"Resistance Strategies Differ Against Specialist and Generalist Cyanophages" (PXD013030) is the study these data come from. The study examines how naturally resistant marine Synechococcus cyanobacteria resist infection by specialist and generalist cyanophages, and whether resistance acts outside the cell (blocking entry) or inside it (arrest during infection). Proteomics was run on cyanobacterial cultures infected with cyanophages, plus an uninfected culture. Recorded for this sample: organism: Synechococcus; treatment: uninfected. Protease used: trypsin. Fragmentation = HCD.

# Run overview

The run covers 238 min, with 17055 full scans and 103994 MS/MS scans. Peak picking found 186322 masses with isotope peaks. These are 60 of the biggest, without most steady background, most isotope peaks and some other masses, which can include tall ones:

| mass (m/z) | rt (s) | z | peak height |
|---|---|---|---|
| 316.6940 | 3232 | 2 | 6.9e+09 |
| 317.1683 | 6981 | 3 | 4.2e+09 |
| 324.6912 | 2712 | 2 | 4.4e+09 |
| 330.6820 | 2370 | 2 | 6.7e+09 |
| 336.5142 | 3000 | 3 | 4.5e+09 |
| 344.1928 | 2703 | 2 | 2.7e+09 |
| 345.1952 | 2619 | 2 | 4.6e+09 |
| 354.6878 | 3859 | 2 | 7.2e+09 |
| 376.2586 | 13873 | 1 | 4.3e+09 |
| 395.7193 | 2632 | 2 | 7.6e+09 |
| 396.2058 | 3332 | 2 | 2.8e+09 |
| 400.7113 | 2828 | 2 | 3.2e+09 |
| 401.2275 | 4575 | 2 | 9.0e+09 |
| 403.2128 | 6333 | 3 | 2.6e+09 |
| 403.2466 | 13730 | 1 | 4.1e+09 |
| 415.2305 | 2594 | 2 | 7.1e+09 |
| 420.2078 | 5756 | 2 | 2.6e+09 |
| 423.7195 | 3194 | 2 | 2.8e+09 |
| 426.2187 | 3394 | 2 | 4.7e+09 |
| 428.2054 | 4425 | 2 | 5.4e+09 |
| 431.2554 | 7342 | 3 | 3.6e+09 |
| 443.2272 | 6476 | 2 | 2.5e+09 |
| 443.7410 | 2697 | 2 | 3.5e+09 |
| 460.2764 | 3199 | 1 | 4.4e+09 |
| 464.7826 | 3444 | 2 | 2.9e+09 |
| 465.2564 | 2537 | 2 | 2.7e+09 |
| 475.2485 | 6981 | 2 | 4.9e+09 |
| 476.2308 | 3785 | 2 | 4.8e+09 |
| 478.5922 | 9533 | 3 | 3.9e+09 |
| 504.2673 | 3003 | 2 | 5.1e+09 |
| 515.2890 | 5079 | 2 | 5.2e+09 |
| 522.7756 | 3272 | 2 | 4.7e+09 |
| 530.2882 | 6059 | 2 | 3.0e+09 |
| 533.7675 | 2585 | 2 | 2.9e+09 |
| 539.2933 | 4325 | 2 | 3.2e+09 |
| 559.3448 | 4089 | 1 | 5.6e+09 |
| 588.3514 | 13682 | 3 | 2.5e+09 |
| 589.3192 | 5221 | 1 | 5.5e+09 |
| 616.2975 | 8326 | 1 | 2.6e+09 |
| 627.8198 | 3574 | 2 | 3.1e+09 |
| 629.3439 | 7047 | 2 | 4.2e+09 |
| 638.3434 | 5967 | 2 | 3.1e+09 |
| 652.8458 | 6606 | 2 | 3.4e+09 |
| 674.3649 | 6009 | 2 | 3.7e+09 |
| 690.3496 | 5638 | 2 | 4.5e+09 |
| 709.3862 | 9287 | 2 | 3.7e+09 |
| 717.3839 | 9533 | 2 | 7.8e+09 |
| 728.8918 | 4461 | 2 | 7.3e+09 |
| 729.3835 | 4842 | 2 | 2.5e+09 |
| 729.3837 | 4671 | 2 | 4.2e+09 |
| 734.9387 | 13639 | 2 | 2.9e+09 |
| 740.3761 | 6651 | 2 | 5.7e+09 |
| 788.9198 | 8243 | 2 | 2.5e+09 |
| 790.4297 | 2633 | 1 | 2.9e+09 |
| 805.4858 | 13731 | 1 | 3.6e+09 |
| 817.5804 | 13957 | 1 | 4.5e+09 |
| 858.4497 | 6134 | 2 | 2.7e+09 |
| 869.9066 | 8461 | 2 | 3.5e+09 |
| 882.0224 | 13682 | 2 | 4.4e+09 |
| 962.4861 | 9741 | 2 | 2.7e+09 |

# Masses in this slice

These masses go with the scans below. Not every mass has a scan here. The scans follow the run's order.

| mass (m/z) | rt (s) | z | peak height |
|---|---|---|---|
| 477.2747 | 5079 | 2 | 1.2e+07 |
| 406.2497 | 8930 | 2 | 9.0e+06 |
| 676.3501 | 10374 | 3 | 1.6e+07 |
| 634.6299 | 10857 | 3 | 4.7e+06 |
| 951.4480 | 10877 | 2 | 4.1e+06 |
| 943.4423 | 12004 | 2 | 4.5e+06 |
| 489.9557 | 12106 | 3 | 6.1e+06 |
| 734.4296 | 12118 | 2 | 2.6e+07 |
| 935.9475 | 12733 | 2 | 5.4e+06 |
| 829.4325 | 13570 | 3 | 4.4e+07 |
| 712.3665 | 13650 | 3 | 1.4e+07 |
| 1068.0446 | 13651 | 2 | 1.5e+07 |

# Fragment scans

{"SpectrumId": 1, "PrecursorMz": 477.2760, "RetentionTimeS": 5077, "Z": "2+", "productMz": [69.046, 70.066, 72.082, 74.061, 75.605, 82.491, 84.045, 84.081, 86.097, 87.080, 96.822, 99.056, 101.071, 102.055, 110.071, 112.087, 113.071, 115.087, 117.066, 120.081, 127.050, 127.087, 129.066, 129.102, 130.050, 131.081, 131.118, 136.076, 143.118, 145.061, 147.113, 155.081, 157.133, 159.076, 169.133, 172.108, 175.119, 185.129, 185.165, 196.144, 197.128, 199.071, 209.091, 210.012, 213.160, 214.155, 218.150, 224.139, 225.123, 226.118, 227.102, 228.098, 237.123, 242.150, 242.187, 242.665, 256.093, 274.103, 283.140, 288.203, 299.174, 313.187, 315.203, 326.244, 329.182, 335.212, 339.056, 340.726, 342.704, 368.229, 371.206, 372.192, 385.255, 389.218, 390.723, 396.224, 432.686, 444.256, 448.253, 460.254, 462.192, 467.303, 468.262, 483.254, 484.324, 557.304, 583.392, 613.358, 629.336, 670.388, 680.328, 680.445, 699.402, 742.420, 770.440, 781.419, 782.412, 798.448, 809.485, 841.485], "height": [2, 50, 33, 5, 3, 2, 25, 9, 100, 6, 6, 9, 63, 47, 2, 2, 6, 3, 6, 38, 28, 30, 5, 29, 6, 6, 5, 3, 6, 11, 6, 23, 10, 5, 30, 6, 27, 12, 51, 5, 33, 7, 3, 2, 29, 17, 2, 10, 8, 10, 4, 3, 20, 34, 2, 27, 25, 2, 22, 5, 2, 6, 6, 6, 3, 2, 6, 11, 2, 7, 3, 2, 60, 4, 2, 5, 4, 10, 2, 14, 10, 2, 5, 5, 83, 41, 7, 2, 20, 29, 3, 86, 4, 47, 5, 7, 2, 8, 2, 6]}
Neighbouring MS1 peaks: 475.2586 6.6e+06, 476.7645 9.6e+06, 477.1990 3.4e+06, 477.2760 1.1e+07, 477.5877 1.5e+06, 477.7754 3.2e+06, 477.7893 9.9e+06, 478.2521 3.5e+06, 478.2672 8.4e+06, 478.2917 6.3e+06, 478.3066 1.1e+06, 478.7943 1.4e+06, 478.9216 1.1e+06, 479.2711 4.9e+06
ID: GSEPVPVIR
Match confidence: 0.95
Fragment ions: y_1 at 175.12 | y_2 at 288.20 | y_4 at 484.32 | y_4^2+ at 242.67 | y_5 at 583.39 | y_6 at 680.45 | y_6^2+ at 340.73 | y_7 at 809.49 | b_2 at 145.06 | b_3 at 274.10 | b_2-18 at 127.05 | b_3-18 at 256.09 | a_2 at 117.07 | imm(P) at 70.07 | imm(V) at 72.08 | imm(E-18) at 84.05 | imm(L/I) at 86.10 | imm(E) at 102.06 | imm(R-17) at 112.09
Looks chimeric with: GPQIGDPIR, charge 2, m/z 476.76; its peaks: b_2 at 155.08 | b_3 at 283.14 | y_3 at 385.26 | b_4 at 396.22 | y_5 at 557.30 | y_6 at 670.39 | y_7 at 798.45

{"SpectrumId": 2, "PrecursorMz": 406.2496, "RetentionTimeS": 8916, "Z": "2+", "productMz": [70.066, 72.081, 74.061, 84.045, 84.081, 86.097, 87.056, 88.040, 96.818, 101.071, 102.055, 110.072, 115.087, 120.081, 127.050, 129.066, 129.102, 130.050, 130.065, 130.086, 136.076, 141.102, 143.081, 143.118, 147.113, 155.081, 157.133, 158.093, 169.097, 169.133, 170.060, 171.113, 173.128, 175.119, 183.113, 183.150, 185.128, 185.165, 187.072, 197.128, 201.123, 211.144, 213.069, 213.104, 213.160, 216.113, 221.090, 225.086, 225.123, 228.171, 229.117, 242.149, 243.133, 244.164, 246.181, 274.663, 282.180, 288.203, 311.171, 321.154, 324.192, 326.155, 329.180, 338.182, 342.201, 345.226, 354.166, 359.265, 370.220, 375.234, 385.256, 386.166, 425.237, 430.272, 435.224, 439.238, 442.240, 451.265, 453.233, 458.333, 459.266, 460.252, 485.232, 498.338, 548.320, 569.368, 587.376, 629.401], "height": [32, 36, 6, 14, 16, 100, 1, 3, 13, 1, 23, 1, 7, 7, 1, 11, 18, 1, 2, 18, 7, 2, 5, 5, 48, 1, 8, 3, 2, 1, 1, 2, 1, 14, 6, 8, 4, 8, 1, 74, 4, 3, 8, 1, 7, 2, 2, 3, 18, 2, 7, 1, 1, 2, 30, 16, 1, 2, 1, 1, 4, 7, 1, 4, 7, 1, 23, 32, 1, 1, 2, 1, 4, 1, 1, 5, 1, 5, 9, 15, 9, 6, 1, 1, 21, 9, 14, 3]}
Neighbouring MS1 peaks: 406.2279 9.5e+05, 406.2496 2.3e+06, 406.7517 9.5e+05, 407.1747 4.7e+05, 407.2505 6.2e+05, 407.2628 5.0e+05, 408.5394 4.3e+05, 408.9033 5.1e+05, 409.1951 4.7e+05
ID: [Gln->pyro-Glu]-QIEVLVK
Match confidence: 0.99
Fragment ions: y_1 at 147.11 | y_2 at 246.18 | y_3 at 359.27 | y_4 at 458.33 | y_5 at 587.38 | b_2 at 225.12 | b_3 at 354.17 | b_4 at 453.23 | y_1-18 at 129.10 | y_1-17 at 130.09 | y_2-18 at 228.17 | y_5-18 at 569.37 | b_4-18 at 435.22 | a_1 at 84.05 | a_2 at 197.13 | a_4 at 425.24 | internal VL-28 at 185.17 | internal EV-28 at 201.12 | internal VL at 213.16 | internal EV at 229.12 | internal IE at 243.13 | internal IEV-18 at 324.19 | internal IEV at 342.20 | imm(V) at 72.08 | imm(K-17) at 84.08 | imm(L/I) at 86.10 | imm(Q) at 101.07 | imm(E) at 102.06

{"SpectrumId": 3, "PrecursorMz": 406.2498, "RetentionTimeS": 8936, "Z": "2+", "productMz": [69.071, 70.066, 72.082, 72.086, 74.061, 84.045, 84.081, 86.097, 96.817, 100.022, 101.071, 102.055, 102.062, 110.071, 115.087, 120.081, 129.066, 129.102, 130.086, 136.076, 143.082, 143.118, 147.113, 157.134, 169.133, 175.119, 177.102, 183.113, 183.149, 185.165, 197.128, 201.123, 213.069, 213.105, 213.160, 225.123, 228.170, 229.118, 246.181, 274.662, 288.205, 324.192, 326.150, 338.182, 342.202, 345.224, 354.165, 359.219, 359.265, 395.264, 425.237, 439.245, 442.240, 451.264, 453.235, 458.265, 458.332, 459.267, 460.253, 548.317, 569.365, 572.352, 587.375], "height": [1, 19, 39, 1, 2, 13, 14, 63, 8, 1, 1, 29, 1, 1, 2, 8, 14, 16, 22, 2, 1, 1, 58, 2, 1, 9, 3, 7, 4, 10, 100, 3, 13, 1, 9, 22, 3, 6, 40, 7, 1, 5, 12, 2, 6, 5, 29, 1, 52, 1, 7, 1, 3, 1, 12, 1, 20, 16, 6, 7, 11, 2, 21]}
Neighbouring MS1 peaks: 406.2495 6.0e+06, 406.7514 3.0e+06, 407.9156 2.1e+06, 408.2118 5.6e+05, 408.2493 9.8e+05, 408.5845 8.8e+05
The same precursor as scan 2 and at about the same time. The peaks in common include that scan's b_2, b_3, b_4, y_1, y_2, y_3, y_4 and y_5.
ID: [Gln->pyro-Glu]-QIEVLVK
Match confidence: 0.99
Fragment ions: y_1 at 147.11 | y_2 at 246.18 | y_3 at 359.27 | y_4 at 458.33 | y_5 at 587.38 | b_2 at 225.12 | b_3 at 354.17 | b_4 at 453.24 | y_1-18 at 129.10 | y_1-17 at 130.09 | y_2-18 at 228.17 | y_5-18 at 569.37 | a_1 at 84.05 | a_2 at 197.13 | a_4 at 425.24 | internal VL-28 at 185.17 | internal EV-28 at 201.12 | internal VL at 213.16 | internal EV at 229.12 | internal IEV-18 at 324.19 | internal IEV at 342.20 | imm(V) at 72.08 | imm(K-17) at 84.08 | imm(L/I) at 86.10 | imm(Q) at 101.07 | imm(E) at 102.06

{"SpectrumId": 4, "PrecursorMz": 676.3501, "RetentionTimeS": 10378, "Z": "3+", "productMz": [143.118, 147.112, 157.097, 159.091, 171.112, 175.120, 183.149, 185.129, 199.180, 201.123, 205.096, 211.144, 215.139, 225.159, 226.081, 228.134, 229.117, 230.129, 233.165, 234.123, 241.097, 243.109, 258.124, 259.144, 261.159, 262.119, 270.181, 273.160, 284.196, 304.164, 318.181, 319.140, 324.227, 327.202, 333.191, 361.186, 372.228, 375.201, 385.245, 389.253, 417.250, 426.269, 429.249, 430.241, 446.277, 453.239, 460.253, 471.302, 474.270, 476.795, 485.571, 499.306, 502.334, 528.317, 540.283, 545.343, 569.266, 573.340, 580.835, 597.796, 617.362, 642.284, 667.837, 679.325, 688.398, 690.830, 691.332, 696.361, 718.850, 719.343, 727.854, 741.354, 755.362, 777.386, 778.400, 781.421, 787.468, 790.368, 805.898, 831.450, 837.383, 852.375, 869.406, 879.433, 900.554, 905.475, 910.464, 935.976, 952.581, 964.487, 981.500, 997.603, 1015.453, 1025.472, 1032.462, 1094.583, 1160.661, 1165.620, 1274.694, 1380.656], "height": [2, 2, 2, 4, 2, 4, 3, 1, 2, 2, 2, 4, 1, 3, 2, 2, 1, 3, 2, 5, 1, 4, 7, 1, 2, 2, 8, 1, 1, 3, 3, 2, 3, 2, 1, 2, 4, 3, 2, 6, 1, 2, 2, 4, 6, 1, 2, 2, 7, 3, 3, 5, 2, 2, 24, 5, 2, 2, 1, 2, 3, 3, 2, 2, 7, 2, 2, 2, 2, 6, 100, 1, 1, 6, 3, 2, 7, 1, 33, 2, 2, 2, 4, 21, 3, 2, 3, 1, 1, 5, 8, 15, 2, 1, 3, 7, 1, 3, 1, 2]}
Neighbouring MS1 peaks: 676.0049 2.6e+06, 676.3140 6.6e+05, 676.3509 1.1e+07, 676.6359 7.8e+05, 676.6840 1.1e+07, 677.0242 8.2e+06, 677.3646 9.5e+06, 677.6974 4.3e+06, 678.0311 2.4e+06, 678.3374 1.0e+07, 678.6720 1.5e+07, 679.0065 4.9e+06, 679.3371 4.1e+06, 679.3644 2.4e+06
ID: VGLFGVPYDGTTSFRPGTR
Match confidence: 0.99
Fragment ions: y_1 at 175.12 | y_3 at 333.19 | y_4 at 430.24 | y_10^2+ at 540.28 | y_11^2+ at 597.80 | y_12^2+ at 679.33 | y_13^2+ at 727.85 | y_14^2+ at 777.39 | y_15^2+ at 805.90 | y_16^2+ at 879.43 | y_17^2+ at 935.98 | y_18^2+ at 964.49 | b_2 at 157.10 | b_3 at 270.18 | b_4 at 417.25 | b_5 at 474.27 | b_6 at 573.34 | y_13-18^2+ at 718.85 | y_13-17^2+ at 719.34 | a_4 at 389.25 | a_5 at 446.28 | a_6 at 545.34 | internal GL-28 at 143.12 | internal GL at 171.11 | internal FG at 205.10 | internal LF-28 at 233.17 | internal LF at 261.16 | internal FGV at 304.16 | internal GLF at 318.18 | internal GLFG at 375.20

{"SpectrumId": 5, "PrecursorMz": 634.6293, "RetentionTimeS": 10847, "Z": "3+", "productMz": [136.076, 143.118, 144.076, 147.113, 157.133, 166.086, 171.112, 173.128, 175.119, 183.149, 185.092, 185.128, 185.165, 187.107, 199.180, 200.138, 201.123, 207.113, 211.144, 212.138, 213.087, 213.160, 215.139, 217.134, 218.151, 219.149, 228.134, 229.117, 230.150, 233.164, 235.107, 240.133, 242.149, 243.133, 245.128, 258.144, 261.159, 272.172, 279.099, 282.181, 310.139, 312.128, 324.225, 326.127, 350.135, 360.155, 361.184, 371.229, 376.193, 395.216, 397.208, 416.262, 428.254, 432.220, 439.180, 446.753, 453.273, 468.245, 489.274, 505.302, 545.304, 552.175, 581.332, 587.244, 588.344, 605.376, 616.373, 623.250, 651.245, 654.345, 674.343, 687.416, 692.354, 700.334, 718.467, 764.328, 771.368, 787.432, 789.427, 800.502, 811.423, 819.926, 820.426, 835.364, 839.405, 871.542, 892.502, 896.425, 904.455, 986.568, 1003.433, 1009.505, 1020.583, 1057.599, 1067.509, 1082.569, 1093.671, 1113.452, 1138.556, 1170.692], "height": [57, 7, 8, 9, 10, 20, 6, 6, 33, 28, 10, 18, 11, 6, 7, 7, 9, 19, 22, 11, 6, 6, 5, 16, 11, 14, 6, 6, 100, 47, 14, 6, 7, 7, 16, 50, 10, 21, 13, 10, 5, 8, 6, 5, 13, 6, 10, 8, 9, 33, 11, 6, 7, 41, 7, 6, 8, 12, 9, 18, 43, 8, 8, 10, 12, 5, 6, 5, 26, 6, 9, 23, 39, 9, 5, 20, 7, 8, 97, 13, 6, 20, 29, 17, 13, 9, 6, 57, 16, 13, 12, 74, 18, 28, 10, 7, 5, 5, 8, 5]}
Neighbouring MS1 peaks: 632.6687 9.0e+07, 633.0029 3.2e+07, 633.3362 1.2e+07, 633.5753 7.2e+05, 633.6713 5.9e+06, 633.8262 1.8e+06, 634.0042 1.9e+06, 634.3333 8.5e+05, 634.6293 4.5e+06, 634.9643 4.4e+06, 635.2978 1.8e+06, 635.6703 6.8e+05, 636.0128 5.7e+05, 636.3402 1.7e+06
ID: AM[Oxidation]GM[Oxidation]EVIAYDPFIAADR
Match confidence: 0.99
Fragment ions: y_1 at 175.12 | y_3 at 361.18 | y_4 at 432.22 | y_5 at 545.30 | y_7 at 789.43 | y_7^2+ at 395.22 | y_8 at 904.46 | y_9 at 1067.51 | y_10 at 1138.56 | b_5 at 552.18 | b_6 at 651.25 | b_7 at 764.33 | b_8 at 835.36 | b_10 at 1113.45 | b_7-64 at 700.33 | b_8-64 at 771.37 | a_6 at 623.25 | internal AYD at 350.14 | internal DPF at 360.16 | imm(Y) at 136.08

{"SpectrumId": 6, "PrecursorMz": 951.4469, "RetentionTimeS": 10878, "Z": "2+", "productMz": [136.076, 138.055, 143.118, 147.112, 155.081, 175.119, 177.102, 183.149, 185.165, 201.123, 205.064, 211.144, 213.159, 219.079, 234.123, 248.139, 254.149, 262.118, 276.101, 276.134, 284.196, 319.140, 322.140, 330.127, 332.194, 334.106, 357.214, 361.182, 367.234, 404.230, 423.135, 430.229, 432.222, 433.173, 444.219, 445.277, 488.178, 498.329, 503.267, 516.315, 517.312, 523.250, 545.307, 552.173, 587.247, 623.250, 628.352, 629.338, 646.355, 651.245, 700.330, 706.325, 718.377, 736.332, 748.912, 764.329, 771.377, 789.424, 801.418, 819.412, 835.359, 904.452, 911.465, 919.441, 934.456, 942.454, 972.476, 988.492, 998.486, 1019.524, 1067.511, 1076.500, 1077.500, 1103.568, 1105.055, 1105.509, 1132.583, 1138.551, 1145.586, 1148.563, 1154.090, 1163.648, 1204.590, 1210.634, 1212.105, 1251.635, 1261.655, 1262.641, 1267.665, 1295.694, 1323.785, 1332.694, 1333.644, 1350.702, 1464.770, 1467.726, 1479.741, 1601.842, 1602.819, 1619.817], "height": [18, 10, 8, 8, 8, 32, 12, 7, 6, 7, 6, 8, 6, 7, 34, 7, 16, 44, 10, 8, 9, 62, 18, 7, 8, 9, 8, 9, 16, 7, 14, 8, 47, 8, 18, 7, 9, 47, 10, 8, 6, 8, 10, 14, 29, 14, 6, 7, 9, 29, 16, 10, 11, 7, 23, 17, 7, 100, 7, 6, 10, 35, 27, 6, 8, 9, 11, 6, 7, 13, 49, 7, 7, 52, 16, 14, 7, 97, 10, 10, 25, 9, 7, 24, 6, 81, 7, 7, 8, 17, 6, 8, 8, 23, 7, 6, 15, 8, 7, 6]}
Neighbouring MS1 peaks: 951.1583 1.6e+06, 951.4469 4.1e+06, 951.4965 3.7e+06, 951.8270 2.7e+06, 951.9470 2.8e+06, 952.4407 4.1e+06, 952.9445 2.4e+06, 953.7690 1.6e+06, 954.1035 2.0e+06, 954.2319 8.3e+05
Same neutral mass as scan 5, in a different charge state. Recurring here: scan 5's y_1, y_3, y_4, y_5, y_7, y_8, y_9 and y_10.
ID: AM[Oxidation]GM[Oxidation]EVIAYDPFIAADR
Match confidence: 0.90
Fragment ions: y_1 at 175.12 | y_3 at 361.18 | y_4 at 432.22 | y_5 at 545.31 | y_7 at 789.42 | y_8 at 904.45 | y_9 at 1067.51 | y_10 at 1138.55 | y_11 at 1251.64 | y_12 at 1350.70 | y_13 at 1479.74 | b_2 at 219.08 | b_3 at 276.10 | b_4 at 423.14 | b_5 at 552.17 | b_6 at 651.25 | b_7 at 764.33 | b_8 at 835.36 | y_8-17^2+ at 444.22 | y_12-18 at 1332.69 | b_2-64 at 155.08 | b_5-64 at 488.18 | b_6-64 at 587.25 | b_7-64 at 700.33 | a_6 at 623.25 | a_7 at 736.33 | precursor-64^2+ at 919.44 | internal VI-28 at 185.17 | internal M[Oxidation]G at 205.06 | internal VI at 213.16 | internal VIA at 284.20 | internal FIA at 332.19 | internal GM[Oxidation]E at 334.11 | internal GM[Oxidation]EV at 433.17 | imm(Y) at 136.08

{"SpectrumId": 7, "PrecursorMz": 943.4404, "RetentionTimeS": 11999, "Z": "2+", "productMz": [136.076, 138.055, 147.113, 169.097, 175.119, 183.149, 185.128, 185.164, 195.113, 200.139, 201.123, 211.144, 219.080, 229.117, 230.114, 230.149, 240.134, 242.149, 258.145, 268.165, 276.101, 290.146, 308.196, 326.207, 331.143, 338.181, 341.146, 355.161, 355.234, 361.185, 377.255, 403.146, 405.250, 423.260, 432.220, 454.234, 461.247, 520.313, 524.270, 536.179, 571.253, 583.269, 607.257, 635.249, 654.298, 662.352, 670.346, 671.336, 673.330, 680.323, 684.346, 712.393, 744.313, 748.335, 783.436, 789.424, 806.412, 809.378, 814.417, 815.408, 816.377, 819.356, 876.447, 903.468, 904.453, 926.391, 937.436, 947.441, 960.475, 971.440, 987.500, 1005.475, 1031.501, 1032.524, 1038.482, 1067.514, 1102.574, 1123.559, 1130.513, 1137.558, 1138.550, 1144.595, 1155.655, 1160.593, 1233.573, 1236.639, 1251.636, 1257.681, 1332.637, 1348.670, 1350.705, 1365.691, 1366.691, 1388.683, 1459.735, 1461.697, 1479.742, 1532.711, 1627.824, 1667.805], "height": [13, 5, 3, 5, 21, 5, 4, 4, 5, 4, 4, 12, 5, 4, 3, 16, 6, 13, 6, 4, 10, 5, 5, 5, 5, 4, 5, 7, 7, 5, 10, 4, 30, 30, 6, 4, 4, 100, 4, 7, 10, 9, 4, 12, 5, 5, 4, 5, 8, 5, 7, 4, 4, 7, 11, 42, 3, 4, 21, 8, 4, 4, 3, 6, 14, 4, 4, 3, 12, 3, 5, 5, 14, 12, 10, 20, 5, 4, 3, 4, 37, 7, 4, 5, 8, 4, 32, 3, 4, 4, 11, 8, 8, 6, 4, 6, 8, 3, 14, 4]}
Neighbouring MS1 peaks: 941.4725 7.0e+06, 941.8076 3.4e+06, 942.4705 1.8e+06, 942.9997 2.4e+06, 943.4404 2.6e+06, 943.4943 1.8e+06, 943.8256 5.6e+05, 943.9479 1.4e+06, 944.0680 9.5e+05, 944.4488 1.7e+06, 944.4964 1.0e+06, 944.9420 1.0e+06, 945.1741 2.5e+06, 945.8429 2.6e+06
Against scan 5, this peptide measures about 16.00 Da lighter. The peaks in common include scan 5's y_1, y_3, y_4, y_7, y_8, y_9 and y_10. Shifted by that mass: scan 5's b_5 to 536.18, b_6 to 635.25, b_7 to 748.34.
ID: AM[Oxidation]GMEVIAYDPFIAADR
Match confidence: 0.99
Fragment ions: y_1 at 175.12 | y_2 at 290.15 | y_3 at 361.19 | y_4 at 432.22 | y_7 at 789.42 | y_8 at 904.45 | y_9 at 1067.51 | y_10 at 1138.55 | y_11 at 1251.64 | y_12 at 1350.71 | y_13 at 1479.74 | y_15 at 1667.81 | b_2 at 219.08 | b_3 at 276.10 | b_5 at 536.18 | b_6 at 635.25 | b_7 at 748.34 | b_6-64 at 571.25 | b_11-64 at 1130.51 | b_14-64 at 1461.70 | a_6 at 607.26 | imm(Y) at 136.08

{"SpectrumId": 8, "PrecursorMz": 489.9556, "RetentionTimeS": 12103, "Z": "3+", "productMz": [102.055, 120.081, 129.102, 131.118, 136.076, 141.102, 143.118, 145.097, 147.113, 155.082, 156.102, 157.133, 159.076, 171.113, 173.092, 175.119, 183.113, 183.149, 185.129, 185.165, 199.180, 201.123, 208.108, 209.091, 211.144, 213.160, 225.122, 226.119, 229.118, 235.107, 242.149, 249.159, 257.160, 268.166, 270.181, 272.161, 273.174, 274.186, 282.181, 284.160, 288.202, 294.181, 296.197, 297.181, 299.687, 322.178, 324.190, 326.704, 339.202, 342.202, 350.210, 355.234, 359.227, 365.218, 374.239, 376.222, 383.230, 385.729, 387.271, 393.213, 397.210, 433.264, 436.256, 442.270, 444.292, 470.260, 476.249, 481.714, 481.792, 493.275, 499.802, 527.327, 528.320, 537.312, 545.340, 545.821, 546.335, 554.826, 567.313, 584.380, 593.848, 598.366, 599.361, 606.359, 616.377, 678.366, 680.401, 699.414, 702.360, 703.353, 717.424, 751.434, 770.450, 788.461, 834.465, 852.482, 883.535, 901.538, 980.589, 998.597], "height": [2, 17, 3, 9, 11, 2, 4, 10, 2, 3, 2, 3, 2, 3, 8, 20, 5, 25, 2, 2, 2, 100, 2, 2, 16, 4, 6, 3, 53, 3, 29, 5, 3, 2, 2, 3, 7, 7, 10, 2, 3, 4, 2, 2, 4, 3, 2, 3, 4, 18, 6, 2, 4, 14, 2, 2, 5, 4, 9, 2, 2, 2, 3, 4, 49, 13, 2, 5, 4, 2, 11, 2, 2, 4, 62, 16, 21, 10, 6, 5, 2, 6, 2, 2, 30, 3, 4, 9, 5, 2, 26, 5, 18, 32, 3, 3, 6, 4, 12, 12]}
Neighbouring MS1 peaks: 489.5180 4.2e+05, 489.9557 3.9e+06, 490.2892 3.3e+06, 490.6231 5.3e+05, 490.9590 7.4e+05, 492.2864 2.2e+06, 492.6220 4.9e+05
ID: DLLQPLATATGLVR
Match confidence: 0.99
Fragment ions: y_1 at 175.12 | y_2 at 274.19 | y_3 at 387.27 | y_4 at 444.29 | y_5 at 545.34 | y_5^2+ at 273.17 | y_6 at 616.38 | y_7 at 717.42 | y_8 at 788.46 | y_9 at 901.54 | y_10 at 998.60 | y_10^2+ at 499.80 | y_11^3+ at 376.22 | b_2 at 229.12 | b_3 at 342.20 | b_4 at 470.26 | b_5 at 567.31 | b_6 at 680.40 | b_7 at 751.43 | b_8 at 852.48 | y_2-17 at 257.16 | y_5-18 at 527.33 | y_6-18 at 598.37 | y_6-18^2+ at 299.69 | y_7-18 at 699.41 | y_7-18^2+ at 350.21 | y_8-18 at 770.45 | y_8-18^2+ at 385.73 | y_9-18 at 883.54 | y_9-18^2+ at 442.27 | y_10-18 at 980.59 | y_11-18^2+ at 554.83 | b_3-18 at 324.19 | b_8-18 at 834.47 | a_2 at 201.12 | internal GL-28 at 143.12 | internal AT-28 at 145.10 | internal AT-18 at 155.08 | internal LA-28 at 157.13 | internal TG at 159.08 | internal GL at 171.11 | internal AT at 173.09 | internal PL-28 at 183.15 | internal LA at 185.13 | internal LV-28 at 185.17 | internal PL at 211.14 | internal LV at 213.16 | internal QP at 226.12 | internal LQ at 242.15 | internal GLV at 270.18 | internal TGL at 272.16 | internal PLA at 282.18 | internal LQP at 339.20 | internal LLQ at 355.23 | internal PLAT at 383.23

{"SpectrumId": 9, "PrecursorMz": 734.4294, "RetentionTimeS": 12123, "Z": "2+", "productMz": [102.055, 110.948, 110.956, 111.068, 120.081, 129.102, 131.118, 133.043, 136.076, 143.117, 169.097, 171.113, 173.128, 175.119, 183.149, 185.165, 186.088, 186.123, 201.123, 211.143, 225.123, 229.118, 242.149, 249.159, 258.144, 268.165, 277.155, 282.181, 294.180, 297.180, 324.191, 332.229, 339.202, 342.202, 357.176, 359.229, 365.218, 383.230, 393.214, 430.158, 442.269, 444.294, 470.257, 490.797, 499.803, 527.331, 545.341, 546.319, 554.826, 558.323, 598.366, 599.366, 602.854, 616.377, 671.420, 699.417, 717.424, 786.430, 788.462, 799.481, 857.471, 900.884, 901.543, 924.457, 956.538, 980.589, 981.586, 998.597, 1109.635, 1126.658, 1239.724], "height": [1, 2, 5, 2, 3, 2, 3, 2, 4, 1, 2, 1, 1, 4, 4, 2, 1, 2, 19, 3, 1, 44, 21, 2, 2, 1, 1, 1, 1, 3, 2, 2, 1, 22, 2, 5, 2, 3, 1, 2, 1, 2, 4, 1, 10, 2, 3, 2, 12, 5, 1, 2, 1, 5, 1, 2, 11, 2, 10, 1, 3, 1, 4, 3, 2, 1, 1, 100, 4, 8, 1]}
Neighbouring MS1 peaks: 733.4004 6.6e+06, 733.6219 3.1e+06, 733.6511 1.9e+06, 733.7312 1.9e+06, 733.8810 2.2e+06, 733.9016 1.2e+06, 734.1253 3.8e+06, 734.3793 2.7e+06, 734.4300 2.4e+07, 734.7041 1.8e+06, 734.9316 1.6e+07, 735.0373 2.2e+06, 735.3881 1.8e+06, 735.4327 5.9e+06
The same neutral mass as scan 8, in a different charge state and at about the same time. Shared peaks include scan 8's y_4, y_5, y_6, y_7, y_8, y_9, y_10 and y_10^2+.
ID: DLLQPLATATGLVR
Match confidence: 0.99
Fragment ions: y_1 at 175.12 | y_4 at 444.29 | y_5 at 545.34 | y_6 at 616.38 | y_7 at 717.42 | y_8 at 788.46 | y_9 at 901.54 | y_10 at 998.60 | y_10^2+ at 499.80 | y_11 at 1126.66 | b_2 at 229.12 | b_3 at 342.20 | b_4 at 470.26 | y_5-18 at 527.33 | y_6-18 at 598.37 | y_7-18 at 699.42 | y_9-18^2+ at 442.27 | y_10-18 at 980.59 | y_10-18^2+ at 490.80 | y_11-17 at 1109.64 | y_11-18^2+ at 554.83 | b_3-18 at 324.19 | a_2 at 201.12 | internal GL-28 at 143.12 | internal GL at 171.11 | internal PL-28 at 183.15 | internal PL at 211.14 | internal LQ at 242.15 | internal PLA at 282.18 | internal LQP at 339.20 | internal PLAT at 383.23 | y_10-18 isotope at 981.59

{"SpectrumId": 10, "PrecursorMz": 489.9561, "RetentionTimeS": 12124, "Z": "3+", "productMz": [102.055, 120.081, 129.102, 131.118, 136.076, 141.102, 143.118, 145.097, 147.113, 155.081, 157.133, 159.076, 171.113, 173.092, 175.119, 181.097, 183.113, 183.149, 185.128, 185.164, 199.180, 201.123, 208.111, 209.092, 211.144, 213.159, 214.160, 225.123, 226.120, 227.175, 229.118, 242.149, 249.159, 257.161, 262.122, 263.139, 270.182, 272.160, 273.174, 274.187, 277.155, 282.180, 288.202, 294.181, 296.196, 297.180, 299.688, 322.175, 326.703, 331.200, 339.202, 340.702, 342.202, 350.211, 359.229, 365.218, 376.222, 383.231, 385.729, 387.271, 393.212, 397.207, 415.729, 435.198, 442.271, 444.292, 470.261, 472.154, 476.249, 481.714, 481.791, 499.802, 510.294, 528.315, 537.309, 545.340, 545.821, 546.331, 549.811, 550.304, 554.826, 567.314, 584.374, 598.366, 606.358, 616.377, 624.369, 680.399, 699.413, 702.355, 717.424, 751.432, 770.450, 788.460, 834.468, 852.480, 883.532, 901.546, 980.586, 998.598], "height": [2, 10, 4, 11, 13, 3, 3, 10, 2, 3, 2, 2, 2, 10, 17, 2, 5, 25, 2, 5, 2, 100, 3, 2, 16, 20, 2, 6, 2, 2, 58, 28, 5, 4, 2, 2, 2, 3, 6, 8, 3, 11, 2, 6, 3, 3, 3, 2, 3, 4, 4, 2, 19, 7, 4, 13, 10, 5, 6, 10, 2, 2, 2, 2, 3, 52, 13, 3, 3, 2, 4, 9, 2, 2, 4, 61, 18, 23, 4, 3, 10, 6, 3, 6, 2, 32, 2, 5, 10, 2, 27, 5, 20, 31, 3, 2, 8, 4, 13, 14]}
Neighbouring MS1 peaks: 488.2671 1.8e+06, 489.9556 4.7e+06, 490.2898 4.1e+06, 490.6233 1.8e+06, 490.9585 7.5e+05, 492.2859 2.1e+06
Same precursor as scan 8 and at about the same time. Shared peaks include scan 8's y_5^2+, y_6, y_7, y_8, y_9, y_10, y_10^2+ and y_11^3+.
ID: DLLQPLATATGLVR
Match confidence: 0.99
Fragment ions: y_1 at 175.12 | y_2 at 274.19 | y_3 at 387.27 | y_4 at 444.29 | y_5 at 545.34 | y_5^2+ at 273.17 | y_6 at 616.38 | y_7 at 717.42 | y_8 at 788.46 | y_9 at 901.55 | y_10 at 998.60 | y_10^2+ at 499.80 | y_11^3+ at 376.22 | b_2 at 229.12 | b_3 at 342.20 | b_4 at 470.26 | b_5 at 567.31 | b_6 at 680.40 | b_7 at 751.43 | b_8 at 852.48 | y_2-17 at 257.16 | y_5-17 at 528.32 | y_6-18 at 598.37 | y_6-18^2+ at 299.69 | y_7-18 at 699.41 | y_7-18^2+ at 350.21 | y_8-18 at 770.45 | y_8-18^2+ at 385.73 | y_9-18 at 883.53 | y_9-18^2+ at 442.27 | y_10-18 at 980.59 | y_11-18^2+ at 554.83 | b_8-18 at 834.47 | a_2 at 201.12 | internal GL-28 at 143.12 | internal AT-28 at 145.10 | internal AT-18 at 155.08 | internal LA-28 at 157.13 | internal TG at 159.08 | internal GL at 171.11 | internal AT at 173.09 | internal PL-28 at 183.15 | internal LA at 185.13 | internal LV-28 at 185.16 | internal LL-28 at 199.18 | internal PL at 211.14 | internal LV at 213.16 | internal QP at 226.12 | internal LL at 227.18 | internal LQ at 242.15 | internal GLV at 270.18 | internal TGL at 272.16 | internal PLA at 282.18 | internal LQP at 339.20 | internal PLAT at 383.23

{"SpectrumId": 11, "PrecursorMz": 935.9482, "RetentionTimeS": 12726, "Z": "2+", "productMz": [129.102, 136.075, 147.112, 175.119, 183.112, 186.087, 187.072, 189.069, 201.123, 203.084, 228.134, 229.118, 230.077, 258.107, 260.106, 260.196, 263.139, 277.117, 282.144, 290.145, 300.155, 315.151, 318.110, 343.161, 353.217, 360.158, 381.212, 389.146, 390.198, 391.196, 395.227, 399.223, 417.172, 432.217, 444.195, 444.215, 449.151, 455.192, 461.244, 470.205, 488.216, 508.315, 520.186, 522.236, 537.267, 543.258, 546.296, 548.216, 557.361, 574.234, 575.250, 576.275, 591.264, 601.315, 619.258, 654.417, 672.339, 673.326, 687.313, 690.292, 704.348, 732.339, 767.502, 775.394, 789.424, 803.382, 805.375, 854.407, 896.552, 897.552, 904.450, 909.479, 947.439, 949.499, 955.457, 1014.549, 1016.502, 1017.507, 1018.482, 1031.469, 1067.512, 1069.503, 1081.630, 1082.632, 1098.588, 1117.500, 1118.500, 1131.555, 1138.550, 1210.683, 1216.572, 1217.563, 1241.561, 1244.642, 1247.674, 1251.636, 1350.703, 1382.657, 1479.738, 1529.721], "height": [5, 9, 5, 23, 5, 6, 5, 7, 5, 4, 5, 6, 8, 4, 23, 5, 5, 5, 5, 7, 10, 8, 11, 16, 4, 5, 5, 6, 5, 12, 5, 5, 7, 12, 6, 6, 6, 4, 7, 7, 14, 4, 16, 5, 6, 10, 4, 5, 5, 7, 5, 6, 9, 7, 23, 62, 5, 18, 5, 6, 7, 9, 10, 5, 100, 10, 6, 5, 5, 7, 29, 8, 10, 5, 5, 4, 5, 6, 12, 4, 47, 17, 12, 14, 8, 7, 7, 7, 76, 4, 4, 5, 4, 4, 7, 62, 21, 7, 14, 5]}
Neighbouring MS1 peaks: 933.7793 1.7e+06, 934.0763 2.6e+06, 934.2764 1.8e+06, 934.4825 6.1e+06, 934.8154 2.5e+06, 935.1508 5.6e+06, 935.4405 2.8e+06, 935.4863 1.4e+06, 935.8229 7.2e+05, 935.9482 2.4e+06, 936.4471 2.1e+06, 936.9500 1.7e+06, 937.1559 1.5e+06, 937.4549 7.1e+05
ID: AMGMEVIAYDPFIAADR at M+1
Match confidence: 0.99
Fragment ions: y_1 at 175.12 | y_2 at 290.15 | y_4 at 432.22 | y_7 at 789.42 | y_8 at 904.45 | y_9 at 1067.51 | y_10 at 1138.55 | y_11 at 1251.64 | y_12 at 1350.70 | y_13 at 1479.74 | b_2 at 203.08 | b_3 at 260.11 | b_5 at 520.19 | b_6 at 619.26 | b_7 at 732.34 | b_8 at 803.38 | y_8-17^2+ at 444.22 | a_6 at 591.26 | a_7 at 704.35 | internal AD at 187.07 | internal MG at 189.07 | internal EV-28 at 201.12 | internal EV at 229.12 | internal AAD at 258.11 | internal GME at 318.11 | internal MEV at 360.16 | internal MGME at 449.15 | imm(Y) at 136.08

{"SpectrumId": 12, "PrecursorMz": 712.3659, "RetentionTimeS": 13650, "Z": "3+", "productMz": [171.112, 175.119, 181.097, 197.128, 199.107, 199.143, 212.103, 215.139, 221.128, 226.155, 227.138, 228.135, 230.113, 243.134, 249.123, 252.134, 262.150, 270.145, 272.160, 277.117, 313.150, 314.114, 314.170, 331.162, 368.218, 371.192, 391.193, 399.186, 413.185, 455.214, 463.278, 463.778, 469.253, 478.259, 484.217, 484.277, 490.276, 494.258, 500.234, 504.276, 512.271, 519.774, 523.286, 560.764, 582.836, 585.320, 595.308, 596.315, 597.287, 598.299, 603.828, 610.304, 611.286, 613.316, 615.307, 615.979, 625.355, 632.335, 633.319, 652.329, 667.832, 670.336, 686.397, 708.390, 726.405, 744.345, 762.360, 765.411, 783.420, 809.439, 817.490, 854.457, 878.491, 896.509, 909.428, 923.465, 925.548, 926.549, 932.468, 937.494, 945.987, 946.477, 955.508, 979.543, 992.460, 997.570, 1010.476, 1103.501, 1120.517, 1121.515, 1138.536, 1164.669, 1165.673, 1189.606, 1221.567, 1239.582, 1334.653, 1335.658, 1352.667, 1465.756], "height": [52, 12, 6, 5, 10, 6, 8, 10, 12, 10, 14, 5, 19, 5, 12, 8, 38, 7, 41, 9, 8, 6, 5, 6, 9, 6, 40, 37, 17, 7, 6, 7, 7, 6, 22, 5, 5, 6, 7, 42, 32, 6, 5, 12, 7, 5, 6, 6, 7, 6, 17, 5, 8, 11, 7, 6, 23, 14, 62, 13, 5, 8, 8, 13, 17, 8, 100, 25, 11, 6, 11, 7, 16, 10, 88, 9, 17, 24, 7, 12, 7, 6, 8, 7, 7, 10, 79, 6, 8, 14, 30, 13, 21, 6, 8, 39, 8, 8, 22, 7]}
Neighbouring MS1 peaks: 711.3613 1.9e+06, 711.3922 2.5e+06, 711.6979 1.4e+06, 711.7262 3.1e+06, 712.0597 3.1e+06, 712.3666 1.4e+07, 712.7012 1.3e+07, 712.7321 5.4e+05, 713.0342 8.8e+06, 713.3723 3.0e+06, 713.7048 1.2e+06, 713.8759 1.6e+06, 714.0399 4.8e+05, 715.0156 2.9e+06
ID: GLTPTAEILTQTFEEIESR
Match confidence: 0.99
Fragment ions: y_1 at 175.12 | y_2 at 262.15 | y_3 at 391.19 | y_4 at 504.28 | y_5 at 633.32 | y_6 at 762.36 | y_7 at 909.43 | y_7^2+ at 455.21 | y_8 at 1010.48 | y_9 at 1138.54 | y_10 at 1239.58 | y_11 at 1352.67 | y_12 at 1465.76 | y_16^2+ at 932.47 | b_2 at 171.11 | b_3 at 272.16 | b_7 at 670.34 | b_8 at 783.42 | b_9 at 896.51 | y_5-18 at 615.31 | y_6-18 at 744.35 | y_8-18 at 992.46 | y_9-18 at 1120.52 | y_9-17 at 1121.52 | y_9-18^2+ at 560.76 | y_10-18 at 1221.57 | y_10-18^2+ at 611.29 | y_11-18 at 1334.65 | y_11-18^2+ at 667.83 | y_16-18^2+ at 923.47 | b_6-18 at 523.29 | b_7-18 at 652.33 | b_8-18 at 765.41 | b_9-18 at 878.49 | b_10-18 at 979.54 | internal TP-18 at 181.10 | internal LT-18 at 197.13 | internal TP at 199.11 | internal TQ-18 at 212.10 | internal LT at 215.14 | internal TF-28 at 221.13 | internal TQ at 230.11 | internal EI at 243.13 | internal TF at 249.12 | internal PTA-18 at 252.13 | internal PTA at 270.15 | internal FE at 277.12 | internal TQT-18 at 313.15 | internal AEI at 314.17 | internal TQT at 331.16 | internal TPTA at 371.19 | internal PTAE at 399.19 | internal PTAEI at 512.27 | internal PTAEIL at 625.36 | y_11-18 isotope at 1335.66

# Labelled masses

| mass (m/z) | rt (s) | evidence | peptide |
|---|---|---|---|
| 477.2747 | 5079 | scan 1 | GSEPVPVIR |
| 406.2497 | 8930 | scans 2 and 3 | [Gln->pyro-Glu]-QIEVLVK |
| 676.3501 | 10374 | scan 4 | VGLFGVPYDGTTSFRPGTR |
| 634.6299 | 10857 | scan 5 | AM[Oxidation]GM[Oxidation]EVIAYDPFIAADR |
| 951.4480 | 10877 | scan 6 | AM[Oxidation]GM[Oxidation]EVIAYDPFIAADR |
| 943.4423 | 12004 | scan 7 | AM[Oxidation]GMEVIAYDPFIAADR |
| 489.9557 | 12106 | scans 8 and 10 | DLLQPLATATGLVR |
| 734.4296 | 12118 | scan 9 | DLLQPLATATGLVR |
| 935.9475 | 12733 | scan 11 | AMGMEVIAYDPFIAADR at M+1 |
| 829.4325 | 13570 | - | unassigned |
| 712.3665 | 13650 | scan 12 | GLTPTAEILTQTFEEIESR |
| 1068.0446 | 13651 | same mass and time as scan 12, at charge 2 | GLTPTAEILTQTFEEIESR |